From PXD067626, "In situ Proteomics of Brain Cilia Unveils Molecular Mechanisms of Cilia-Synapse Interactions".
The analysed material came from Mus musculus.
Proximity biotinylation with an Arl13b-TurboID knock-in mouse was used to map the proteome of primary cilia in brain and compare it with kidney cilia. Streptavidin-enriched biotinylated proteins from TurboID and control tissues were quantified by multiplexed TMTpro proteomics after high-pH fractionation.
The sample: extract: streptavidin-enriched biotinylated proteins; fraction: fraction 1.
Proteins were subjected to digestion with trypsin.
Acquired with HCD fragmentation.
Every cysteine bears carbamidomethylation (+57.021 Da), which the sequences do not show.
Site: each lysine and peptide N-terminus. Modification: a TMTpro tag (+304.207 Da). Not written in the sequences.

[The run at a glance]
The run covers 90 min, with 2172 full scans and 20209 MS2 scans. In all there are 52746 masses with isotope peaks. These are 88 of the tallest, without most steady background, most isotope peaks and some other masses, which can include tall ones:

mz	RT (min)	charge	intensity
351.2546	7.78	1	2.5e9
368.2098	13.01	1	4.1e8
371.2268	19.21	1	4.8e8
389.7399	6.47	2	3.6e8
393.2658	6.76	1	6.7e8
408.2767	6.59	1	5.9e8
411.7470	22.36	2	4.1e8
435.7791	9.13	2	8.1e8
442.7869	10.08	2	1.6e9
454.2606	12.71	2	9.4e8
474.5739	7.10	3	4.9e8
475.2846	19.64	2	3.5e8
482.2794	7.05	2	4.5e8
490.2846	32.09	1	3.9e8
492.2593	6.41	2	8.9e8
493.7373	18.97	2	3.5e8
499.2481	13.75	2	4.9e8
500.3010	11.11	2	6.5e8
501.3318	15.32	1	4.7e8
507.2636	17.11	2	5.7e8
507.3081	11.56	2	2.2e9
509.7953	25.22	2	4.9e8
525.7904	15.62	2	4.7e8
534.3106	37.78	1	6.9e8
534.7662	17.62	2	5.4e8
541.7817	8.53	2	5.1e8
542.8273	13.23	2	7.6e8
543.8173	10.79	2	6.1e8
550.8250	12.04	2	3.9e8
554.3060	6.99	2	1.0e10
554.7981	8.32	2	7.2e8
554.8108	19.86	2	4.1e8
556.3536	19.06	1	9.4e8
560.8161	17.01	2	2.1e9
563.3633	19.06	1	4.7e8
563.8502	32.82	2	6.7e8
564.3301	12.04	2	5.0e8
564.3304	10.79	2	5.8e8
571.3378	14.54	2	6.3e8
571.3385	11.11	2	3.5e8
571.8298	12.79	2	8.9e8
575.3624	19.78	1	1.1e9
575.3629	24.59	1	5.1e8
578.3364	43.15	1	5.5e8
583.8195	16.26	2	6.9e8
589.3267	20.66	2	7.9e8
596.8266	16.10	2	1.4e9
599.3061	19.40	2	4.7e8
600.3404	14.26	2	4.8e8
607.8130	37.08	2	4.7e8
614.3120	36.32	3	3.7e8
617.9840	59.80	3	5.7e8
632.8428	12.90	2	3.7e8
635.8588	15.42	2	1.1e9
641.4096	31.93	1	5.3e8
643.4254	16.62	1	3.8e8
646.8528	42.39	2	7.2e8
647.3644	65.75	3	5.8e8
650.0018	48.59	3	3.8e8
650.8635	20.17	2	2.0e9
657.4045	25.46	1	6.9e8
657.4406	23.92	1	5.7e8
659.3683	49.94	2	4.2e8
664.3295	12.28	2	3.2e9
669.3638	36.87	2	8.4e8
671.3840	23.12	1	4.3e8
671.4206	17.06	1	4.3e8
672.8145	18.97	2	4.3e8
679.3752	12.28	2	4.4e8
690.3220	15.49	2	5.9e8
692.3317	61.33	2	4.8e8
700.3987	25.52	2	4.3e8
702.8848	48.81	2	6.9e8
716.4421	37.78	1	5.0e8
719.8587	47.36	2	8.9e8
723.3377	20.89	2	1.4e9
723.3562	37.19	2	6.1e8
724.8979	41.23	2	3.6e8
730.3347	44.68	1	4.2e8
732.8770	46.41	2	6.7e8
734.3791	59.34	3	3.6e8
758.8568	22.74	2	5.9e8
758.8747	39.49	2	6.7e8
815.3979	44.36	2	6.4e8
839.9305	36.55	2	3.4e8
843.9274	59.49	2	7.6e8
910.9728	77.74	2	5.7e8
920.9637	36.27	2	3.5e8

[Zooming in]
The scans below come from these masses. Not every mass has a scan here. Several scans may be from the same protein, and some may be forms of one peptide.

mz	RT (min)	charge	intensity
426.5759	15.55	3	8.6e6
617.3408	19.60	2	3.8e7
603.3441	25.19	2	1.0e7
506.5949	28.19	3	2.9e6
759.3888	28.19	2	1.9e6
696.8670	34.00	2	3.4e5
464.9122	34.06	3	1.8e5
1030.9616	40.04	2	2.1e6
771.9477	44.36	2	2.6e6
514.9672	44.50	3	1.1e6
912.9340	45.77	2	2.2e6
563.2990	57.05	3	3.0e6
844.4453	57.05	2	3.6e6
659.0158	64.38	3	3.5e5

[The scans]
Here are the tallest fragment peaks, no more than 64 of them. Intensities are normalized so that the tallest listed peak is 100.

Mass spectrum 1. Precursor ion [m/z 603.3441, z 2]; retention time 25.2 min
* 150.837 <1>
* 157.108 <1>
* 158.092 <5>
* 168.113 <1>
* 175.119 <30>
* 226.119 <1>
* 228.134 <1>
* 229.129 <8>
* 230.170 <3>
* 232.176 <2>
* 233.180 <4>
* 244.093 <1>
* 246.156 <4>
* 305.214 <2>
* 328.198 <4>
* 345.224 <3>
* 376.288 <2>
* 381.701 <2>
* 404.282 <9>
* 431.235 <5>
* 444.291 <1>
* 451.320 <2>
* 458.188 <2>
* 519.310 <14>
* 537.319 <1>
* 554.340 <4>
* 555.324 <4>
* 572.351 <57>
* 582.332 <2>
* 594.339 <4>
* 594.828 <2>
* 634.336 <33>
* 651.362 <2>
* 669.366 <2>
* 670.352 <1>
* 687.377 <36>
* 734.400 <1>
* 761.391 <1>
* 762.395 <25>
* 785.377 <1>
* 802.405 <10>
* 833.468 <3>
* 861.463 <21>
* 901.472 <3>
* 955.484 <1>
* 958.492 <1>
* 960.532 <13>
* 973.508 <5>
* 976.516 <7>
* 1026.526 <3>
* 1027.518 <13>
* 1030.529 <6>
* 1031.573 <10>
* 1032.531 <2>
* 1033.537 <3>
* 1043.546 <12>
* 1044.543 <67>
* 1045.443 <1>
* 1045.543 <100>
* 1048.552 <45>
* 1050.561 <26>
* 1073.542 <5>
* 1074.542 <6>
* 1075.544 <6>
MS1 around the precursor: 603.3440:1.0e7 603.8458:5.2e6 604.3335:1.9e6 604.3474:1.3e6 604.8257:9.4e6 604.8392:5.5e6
Candidate peptides:
  VDDQVVAR	secure, 99%
Matched peaks: 175.119 y1 +R | 246.156 y2 +A | 345.224 y3 +V | 444.291 y4 +V | 572.351 y5 +Q | 687.377 y6 +D | 802.405 y7 +D | 404.282 b1 +V | 519.310 b2 +D | 634.336 b3 +D | 762.395 b4 +Q | 861.463 b5 +V | 960.532 b6 +V | 1031.573 b7 +A | 157.108 y1-H2O | 158.092 y1-NH3 | 229.129 y2-NH3 | 328.198 y3-NH3 | 555.324 y5-NH3 | 669.366 y6-H2O | 670.352 y6-NH3 | 785.377 y7-NH3 | 376.288 a1 | 734.400 a4 | 833.468 a5 | 594.339 prec-H2O²⁺ | 594.828 prec-NH3²⁺ | 228.134 int QV | 244.093 int DQ | 458.188 int DDQV | 305.214 cleaved tag

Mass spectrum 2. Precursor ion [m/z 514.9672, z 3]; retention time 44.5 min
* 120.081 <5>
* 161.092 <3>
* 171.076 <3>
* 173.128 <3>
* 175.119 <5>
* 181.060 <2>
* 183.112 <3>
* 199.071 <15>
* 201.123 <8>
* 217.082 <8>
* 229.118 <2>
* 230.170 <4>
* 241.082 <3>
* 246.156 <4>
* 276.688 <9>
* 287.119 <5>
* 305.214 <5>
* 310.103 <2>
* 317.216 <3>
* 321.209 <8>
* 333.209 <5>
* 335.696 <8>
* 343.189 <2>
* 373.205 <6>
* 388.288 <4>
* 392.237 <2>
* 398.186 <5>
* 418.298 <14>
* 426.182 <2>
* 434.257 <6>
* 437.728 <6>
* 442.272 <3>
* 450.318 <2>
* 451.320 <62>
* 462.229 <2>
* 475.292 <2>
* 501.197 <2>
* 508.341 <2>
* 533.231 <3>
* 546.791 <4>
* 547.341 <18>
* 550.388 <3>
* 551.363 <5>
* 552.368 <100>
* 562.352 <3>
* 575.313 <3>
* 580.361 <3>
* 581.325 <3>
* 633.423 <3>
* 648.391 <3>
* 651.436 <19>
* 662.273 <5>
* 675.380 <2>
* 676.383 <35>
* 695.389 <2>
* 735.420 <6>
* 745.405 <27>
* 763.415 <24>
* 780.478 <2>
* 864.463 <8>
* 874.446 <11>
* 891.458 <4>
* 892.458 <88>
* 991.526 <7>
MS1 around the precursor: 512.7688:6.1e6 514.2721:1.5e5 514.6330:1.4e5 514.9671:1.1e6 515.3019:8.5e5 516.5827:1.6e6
Candidate peptides:
  LEESEVTK	secure, 99%
Matched peaks: 451.320 y1 +K | 552.368 y2 +T | 276.688 y2²⁺ | 651.436 y3 +V | 780.478 y4 +E | 434.257 y5²⁺ +S | 418.298 b1 +L | 547.341 b2 +E | 676.383 b3 +E | 763.415 b4 +S | 892.458 b5 +E | 991.526 b6 +V | 633.423 y3-H2O | 317.216 y3-H2O²⁺ | 745.405 b4-H2O | 874.446 b5-H2O | 648.391 a3 | 735.420 a4 | 864.463 a5 | 173.128 int VT-CO | 183.112 int VT-H2O | 199.071 int ES-H2O | 201.123 int VT | 217.082 int ES | 229.118 int EV | 305.214 cleaved tag

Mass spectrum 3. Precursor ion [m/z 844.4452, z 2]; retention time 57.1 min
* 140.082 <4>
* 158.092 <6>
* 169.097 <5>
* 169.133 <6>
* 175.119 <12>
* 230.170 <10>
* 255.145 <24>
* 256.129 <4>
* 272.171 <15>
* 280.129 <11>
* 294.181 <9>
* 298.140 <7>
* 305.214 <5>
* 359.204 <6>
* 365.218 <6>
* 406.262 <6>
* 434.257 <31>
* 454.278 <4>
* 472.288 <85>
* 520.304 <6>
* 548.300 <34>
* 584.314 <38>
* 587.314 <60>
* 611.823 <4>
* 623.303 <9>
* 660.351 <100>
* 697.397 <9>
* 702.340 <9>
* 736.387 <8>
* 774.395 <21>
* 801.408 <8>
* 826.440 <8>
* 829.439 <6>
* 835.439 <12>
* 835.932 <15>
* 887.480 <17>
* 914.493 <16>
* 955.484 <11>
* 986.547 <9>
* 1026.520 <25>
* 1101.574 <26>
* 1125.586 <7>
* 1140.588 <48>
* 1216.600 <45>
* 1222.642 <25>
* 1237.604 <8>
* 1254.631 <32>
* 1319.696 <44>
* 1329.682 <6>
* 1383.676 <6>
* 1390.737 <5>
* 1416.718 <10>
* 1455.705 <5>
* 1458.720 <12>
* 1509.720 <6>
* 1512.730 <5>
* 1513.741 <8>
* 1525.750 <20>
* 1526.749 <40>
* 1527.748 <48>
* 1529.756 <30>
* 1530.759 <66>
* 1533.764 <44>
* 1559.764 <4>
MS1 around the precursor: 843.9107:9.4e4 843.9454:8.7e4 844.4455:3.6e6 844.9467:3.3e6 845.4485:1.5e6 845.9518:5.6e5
Candidate peptides:
  ENPELVDDLSPR	secure, 99%
Matched peaks: 175.119 y1 +R | 272.171 y2 +P | 359.204 y3 +S | 472.288 y4 +L | 587.314 y5 +D | 702.340 y6 +D | 801.408 y7 +V | 914.493 y8 +L | 1140.588 y10 +PE | 1254.631 y11 +N | 434.257 b1 +E | 548.300 b2 +N | 774.395 b4 +PE | 887.480 b5 +L | 986.547 b6 +V | 1101.574 b7 +D | 1216.600 b8 +D | 1329.682 b9 +L | 1416.718 b10 +S | 158.092 y1-NH3 | 255.145 y2-NH3 | 454.278 y4-H2O | 1237.604 y11-NH3 | 406.262 a1 | 520.304 a2 | 835.439 prec-H2O²⁺ | 835.932 prec-NH3²⁺ | 305.214 cleaved tag

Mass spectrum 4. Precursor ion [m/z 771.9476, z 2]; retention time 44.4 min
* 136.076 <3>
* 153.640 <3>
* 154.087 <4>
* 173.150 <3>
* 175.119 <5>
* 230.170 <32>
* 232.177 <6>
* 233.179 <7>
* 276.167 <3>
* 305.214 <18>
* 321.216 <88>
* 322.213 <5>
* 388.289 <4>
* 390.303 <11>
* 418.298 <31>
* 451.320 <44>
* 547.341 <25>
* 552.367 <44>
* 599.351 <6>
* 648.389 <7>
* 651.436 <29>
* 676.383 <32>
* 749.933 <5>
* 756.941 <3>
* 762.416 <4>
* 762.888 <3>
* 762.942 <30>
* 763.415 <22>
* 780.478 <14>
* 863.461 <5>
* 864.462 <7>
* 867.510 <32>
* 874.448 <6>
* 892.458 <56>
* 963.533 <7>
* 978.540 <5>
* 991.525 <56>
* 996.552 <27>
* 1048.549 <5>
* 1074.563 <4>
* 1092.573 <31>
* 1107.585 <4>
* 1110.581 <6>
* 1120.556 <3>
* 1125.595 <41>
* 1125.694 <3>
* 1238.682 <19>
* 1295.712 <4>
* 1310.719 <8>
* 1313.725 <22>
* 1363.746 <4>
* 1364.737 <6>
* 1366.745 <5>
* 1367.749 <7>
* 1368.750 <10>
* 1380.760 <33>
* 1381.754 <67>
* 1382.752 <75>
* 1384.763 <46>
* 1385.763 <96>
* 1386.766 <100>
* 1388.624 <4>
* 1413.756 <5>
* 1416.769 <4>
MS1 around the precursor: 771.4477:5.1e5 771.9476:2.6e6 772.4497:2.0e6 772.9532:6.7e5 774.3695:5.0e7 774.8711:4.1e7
Same neutral mass as scan 2, at another charge and at about the same time. Recurring here: scan 2's b3, b4, b5, b6, y1, y2, y3 and y4.
Candidate peptides:
  LEESEVTK	secure, 99%
Matched peaks: 451.320 y1 +K | 552.367 y2 +T | 651.436 y3 +V | 780.478 y4 +E | 867.510 y5 +S | 996.552 y6 +E | 1125.595 y7 +E | 418.298 b1 +L | 547.341 b2 +E | 676.383 b3 +E | 763.415 b4 +S | 892.458 b5 +E | 991.525 b6 +V | 1092.573 b7 +T | 978.540 y6-H2O | 1107.585 y7-H2O | 874.448 b5-H2O | 1074.563 b7-H2O | 390.303 a1 | 648.389 a3 | 864.462 a5 | 963.533 a6 | 762.942 prec-H2O²⁺ | 305.214 cleaved tag

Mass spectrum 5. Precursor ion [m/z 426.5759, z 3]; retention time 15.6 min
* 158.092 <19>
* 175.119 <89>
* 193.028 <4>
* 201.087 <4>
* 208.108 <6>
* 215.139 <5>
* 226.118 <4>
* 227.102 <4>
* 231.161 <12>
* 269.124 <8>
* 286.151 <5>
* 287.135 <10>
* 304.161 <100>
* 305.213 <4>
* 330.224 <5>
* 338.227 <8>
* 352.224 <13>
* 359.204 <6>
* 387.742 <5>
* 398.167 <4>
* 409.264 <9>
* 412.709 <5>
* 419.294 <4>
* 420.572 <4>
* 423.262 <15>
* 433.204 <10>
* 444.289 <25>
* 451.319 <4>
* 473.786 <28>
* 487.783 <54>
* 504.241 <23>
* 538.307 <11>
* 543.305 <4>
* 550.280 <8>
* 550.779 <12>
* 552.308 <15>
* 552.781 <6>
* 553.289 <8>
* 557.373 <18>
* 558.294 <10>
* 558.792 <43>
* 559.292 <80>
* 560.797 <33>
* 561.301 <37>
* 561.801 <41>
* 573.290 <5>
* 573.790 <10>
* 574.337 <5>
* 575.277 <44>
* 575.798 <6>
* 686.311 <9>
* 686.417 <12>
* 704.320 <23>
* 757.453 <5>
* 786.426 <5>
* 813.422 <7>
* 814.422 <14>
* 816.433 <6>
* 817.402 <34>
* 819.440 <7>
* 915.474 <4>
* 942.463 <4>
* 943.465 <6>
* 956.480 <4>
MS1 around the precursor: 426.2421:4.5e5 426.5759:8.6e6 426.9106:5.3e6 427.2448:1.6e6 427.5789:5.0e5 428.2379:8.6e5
Candidate peptides:
  RLEAAEER	secure, 99%
Matched peaks: 175.119 y1 +R | 304.161 y2 +E | 433.204 y3 +E | 504.241 y4 +A | 575.277 y5 +A | 704.320 y6 +E | 817.402 y7 +L | 231.161 b1²⁺ +R | 352.224 b3²⁺ +LE | 387.742 b4²⁺ +A | 423.262 b5²⁺ +A | 487.783 b6²⁺ +E | 552.308 b7²⁺ +E | 158.092 y1-NH3 | 286.151 y2-H2O | 287.135 y2-NH3 | 686.311 y6-H2O | 557.373 b2-NH3 | 686.417 b3-NH3 | 757.453 b4-NH3 | 420.572 prec-H2O³⁺ | 201.087 int EA | 305.213 cleaved tag

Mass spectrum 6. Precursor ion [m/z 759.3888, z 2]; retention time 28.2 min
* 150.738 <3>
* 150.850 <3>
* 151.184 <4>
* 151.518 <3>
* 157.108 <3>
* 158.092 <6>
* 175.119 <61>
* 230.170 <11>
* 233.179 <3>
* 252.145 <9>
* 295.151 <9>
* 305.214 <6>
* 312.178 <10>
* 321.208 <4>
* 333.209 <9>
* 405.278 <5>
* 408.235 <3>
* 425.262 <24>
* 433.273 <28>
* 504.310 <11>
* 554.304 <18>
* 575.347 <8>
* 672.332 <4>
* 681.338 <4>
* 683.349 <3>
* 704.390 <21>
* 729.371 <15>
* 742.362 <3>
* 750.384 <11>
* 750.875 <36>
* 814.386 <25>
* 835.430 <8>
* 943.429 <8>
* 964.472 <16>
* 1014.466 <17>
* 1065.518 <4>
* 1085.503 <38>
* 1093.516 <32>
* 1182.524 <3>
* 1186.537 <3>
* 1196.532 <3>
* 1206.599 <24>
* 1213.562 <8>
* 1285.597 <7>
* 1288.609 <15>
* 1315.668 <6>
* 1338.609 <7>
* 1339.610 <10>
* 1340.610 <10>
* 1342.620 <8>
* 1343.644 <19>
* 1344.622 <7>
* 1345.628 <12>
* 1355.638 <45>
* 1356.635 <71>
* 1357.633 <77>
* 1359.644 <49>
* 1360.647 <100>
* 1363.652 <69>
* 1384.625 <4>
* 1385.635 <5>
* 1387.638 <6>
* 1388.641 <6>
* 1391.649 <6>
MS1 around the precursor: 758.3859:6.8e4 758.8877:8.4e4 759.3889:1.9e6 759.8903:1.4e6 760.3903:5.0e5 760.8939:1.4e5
Candidate peptides:
  QAAEMEELHR	secure, 99%
Matched peaks: 175.119 y1 +R | 312.178 y2 +H | 425.262 y3 +L | 554.304 y4 +E | 683.349 y5 +E | 814.386 y6 +M | 943.429 y7 +E | 1014.466 y8 +A | 1085.503 y9 +A | 433.273 b1 +Q | 504.310 b2 +A | 575.347 b3 +A | 704.390 b4 +E | 835.430 b5 +M | 964.472 b6 +E | 1093.516 b7 +E | 1206.599 b8 +L | 672.332 b9²⁺ +H | 157.108 y1-H2O | 158.092 y1-NH3 | 295.151 y2-NH3 | 408.235 y3-NH3 | 405.278 a1 | 1065.518 a7 | 750.384 prec-H2O²⁺ | 750.875 prec-NH3²⁺ | 305.214 cleaved tag

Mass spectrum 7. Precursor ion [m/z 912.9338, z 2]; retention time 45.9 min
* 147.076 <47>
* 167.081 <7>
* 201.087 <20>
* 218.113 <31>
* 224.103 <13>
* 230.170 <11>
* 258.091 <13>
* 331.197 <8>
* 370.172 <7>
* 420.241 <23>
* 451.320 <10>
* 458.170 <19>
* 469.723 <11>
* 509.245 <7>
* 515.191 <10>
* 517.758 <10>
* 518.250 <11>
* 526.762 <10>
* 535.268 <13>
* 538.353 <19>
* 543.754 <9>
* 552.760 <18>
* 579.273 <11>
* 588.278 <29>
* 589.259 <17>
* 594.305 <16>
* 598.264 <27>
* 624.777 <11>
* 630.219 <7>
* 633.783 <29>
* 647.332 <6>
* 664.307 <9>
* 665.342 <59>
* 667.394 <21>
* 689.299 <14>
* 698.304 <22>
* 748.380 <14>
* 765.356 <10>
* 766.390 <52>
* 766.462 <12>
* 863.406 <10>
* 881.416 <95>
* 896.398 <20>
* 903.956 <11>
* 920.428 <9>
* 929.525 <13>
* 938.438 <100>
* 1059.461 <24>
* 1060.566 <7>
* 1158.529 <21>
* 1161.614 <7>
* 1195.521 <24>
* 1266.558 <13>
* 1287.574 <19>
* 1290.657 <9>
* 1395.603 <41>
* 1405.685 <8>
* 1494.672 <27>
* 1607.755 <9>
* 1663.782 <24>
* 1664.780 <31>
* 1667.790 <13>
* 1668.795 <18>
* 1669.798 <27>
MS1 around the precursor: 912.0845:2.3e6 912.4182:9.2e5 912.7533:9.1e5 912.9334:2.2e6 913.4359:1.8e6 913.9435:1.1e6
Candidate peptides:
  DSSATDGPCAEVLAQ	secure, 99%
Matched peaks: 147.076 y1 +Q | 218.113 y2 +A | 331.197 y3 +L | 420.241 b1 +D | 594.305 b3 +SS | 665.342 b4 +A | 766.390 b5 +T | 881.416 b6 +D | 938.438 b7 +G | 1195.521 b9 +PC | 1266.558 b10 +A | 1395.603 b11 +E | 1494.672 b12 +V | 1607.755 b13 +L | 201.087 y2-NH3 | 647.332 b4-H2O | 748.380 b5-H2O | 863.406 b6-H2O | 920.428 b7-H2O | 258.091 int PC | 458.170 int PCAE

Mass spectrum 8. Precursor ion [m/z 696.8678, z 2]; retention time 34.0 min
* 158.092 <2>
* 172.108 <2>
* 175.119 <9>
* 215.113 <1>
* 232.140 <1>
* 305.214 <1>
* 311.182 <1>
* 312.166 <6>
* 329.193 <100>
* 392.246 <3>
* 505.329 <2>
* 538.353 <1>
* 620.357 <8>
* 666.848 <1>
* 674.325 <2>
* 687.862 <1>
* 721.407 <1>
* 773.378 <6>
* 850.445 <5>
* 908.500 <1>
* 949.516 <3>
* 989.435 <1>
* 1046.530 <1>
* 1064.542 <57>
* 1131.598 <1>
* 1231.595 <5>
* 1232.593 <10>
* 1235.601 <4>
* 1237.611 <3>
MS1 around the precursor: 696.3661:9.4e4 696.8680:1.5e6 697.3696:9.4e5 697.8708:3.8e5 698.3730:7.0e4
Candidate peptides:
  SLDTEVDPGR	secure, 99%
Matched peaks: 175.119 y1 +R | 232.140 y2 +G | 329.193 y3 +P | 773.378 y7 | 392.246 b1 +S | 505.329 b2 +L | 620.357 b3 +D | 721.407 b4 +T | 850.445 b5 +E | 949.516 b6 +V | 1064.542 b7 +D | 158.092 y1-NH3 | 215.113 y2-NH3 | 311.182 y3-H2O | 312.166 y3-NH3 | 1046.530 b7-H2O | 687.862 prec-H2O²⁺ | 305.214 cleaved tag

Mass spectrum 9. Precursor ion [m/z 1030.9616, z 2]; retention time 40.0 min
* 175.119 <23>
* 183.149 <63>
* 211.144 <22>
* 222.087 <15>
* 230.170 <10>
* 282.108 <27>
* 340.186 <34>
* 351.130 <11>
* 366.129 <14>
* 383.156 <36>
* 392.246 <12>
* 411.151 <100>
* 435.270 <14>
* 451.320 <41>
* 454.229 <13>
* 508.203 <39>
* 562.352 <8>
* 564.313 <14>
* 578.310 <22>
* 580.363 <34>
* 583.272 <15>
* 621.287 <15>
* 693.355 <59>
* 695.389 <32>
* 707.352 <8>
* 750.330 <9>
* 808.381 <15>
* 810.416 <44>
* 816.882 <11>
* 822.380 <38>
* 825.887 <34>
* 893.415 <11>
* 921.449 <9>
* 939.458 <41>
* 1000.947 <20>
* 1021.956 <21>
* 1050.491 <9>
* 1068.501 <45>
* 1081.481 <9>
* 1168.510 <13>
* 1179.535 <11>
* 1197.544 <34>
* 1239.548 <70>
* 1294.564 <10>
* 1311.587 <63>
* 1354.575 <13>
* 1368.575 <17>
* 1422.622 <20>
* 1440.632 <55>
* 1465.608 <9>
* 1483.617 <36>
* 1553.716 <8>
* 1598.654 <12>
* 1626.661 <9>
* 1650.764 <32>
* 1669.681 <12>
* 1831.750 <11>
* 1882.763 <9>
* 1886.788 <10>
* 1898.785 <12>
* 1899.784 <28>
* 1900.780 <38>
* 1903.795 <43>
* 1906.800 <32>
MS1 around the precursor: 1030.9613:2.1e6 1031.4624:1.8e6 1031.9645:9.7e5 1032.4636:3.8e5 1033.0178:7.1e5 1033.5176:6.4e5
Candidate peptides:
  SADEDASGSEDEEFIR	secure, 99%
Matched peaks: 175.119 y1 +R | 435.270 y3 +FI | 564.313 y4 +E | 693.355 y5 +E | 808.381 y6 +D | 1081.481 y9 +GSE | 1168.510 y10 +S | 1239.548 y11 +A | 1354.575 y12 +D | 1483.617 y13 +E | 1598.654 y14 +D | 1669.681 y15 +A | 392.246 b1 +S | 578.310 b3 +AD | 707.352 b4 +E | 822.380 b5 +D | 893.415 b6 +A | 1368.575 b11 | 1626.661 b13 +EE | 1465.608 y13-H2O | 1021.956 prec-H2O²⁺

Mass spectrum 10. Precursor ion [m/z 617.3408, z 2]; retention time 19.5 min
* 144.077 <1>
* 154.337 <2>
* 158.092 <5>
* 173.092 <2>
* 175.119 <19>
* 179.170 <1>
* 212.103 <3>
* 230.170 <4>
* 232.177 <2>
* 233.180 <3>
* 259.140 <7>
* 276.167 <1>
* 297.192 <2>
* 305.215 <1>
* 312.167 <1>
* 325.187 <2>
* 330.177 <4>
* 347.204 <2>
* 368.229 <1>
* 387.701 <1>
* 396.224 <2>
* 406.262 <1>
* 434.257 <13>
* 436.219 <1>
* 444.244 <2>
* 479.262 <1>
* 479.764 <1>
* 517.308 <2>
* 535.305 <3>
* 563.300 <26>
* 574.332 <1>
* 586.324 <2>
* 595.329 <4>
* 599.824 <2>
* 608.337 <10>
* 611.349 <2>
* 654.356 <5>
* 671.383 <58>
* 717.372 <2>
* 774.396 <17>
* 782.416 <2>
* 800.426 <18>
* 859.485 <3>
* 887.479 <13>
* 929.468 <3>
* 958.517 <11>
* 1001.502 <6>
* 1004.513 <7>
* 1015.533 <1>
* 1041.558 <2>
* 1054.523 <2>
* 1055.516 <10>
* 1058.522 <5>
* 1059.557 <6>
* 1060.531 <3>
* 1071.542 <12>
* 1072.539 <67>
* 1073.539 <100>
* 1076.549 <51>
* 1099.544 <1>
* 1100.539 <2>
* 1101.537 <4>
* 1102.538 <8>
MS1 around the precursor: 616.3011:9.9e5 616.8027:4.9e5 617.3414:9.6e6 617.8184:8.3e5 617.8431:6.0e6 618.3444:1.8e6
Candidate peptides:
  EEPGGLATR	secure, 99%
Matched peaks: 175.119 y1 +R | 276.167 y2 +T | 347.204 y3 +A | 517.308 y5 +GL | 574.332 y6 +G | 671.383 y7 +P | 800.426 y8 +E | 434.257 b1 +E | 563.300 b2 +E | 717.372 b4 +PG | 774.396 b5 +G | 887.479 b6 +L | 958.517 b7 +A | 1059.557 b8 +T | 158.092 y1-NH3 | 259.140 y2-NH3 | 330.177 y3-NH3 | 654.356 y7-NH3 | 782.416 y8-H2O | 1041.558 b8-H2O | 406.262 a1 | 535.305 a2 | 859.485 a6 | 608.337 prec-H2O²⁺ | 173.092 int AT | 212.103 int PGG | 325.187 int PGGL | 396.224 int PGGLA | 305.215 cleaved tag

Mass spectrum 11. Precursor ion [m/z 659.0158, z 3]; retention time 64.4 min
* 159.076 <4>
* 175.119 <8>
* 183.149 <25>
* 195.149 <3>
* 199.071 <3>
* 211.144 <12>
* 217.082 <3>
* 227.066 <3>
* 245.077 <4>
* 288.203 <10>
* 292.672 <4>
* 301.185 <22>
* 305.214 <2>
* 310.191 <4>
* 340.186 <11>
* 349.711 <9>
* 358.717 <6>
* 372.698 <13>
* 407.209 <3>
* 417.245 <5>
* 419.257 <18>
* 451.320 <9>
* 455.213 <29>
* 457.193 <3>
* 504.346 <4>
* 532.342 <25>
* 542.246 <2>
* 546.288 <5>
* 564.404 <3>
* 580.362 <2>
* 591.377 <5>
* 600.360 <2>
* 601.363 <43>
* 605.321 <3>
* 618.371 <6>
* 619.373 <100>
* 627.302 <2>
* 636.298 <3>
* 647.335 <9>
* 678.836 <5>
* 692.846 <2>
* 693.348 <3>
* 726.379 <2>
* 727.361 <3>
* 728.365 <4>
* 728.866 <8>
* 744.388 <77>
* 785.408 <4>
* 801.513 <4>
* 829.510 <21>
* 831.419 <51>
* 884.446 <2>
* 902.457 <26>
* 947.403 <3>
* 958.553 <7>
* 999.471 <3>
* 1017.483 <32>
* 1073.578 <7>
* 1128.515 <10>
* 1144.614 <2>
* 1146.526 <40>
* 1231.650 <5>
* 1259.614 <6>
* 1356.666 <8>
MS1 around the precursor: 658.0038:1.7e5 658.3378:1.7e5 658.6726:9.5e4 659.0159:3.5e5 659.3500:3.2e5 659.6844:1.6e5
Candidate peptides:
  NLSPIEDASPTEELR	secure, 99%
Matched peaks: 175.119 y1 +R | 288.203 y2 +L | 417.245 y3 +E | 546.288 y4 +E | 647.335 y5 +T | 744.388 y6 +P | 372.698 y6²⁺ | 831.419 y7 +S | 902.457 y8 +A | 1017.483 y9 +D | 1146.526 y10 +E | 1259.614 y11 +I | 1356.666 y12 +P | 678.836 y12²⁺ | 419.257 b1 +N | 532.342 b2 +L | 619.373 b3 +S | 829.510 b5 +PI | 958.553 b6 +E | 1073.578 b7 +D | 1144.614 b8 +A | 1231.650 b9 +S | 726.379 y6-H2O | 727.361 y6-NH3 | 407.209 y7-H2O²⁺ | 884.446 y8-H2O | 999.471 y9-H2O | 1128.515 y10-H2O | 601.363 b3-H2O | 504.346 a2 | 591.377 a3 | 801.513 a5 | 159.076 int AS | 183.149 int PI-CO | 211.144 int PI | 217.082 int ED-CO | 227.066 int ED-H2O | 245.077 int ED | 340.186 int PIE | 455.213 int PIED | 457.193 int PTEE | 305.214 cleaved tag

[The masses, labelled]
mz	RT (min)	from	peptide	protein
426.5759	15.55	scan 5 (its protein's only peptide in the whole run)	RLEAAEER	Stmn3 (rests on one peptide)
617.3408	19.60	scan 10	EEPGGLATR	Rasal1
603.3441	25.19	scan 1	VDDQVVAR	Rasal1
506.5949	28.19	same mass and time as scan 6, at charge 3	QAAEMEELHR	Pclo (or a close relative)
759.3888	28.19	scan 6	QAAEMEELHR	Pclo (or a close relative)
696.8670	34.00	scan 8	SLDTEVDPGR	Rasal1
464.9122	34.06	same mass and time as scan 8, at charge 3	SLDTEVDPGR	Rasal1
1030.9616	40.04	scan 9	SADEDASGSEDEEFIR	Pclo
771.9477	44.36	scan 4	LEESEVTK	Pclo
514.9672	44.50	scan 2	LEESEVTK	Pclo
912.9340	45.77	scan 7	DSSATDGPCAEVLAQ	Rasal1
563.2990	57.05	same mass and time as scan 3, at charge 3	ENPELVDDLSPR	Pclo
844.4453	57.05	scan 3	ENPELVDDLSPR	Pclo
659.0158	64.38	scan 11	NLSPIEDASPTEELR	Pclo (or a close relative)

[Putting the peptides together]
- Scans 1, 7, 8 and 10: 4 peptides of RasGAP-activating-like protein 1 (Rasal1, Q9Z268). These scans cover residues 34-41, 577-585 and 749-773 of its 799 residues.
- Scans 2, 3, 4, 6, 9 and 11: 5 peptides of Protein piccolo (Pclo, Q9QYX7). These scans cover residues 1130-1137, 1430-1441, 1499-1514 and 1764-1788 of its 5068 residues. 2 of the peptides could also come from a close relative.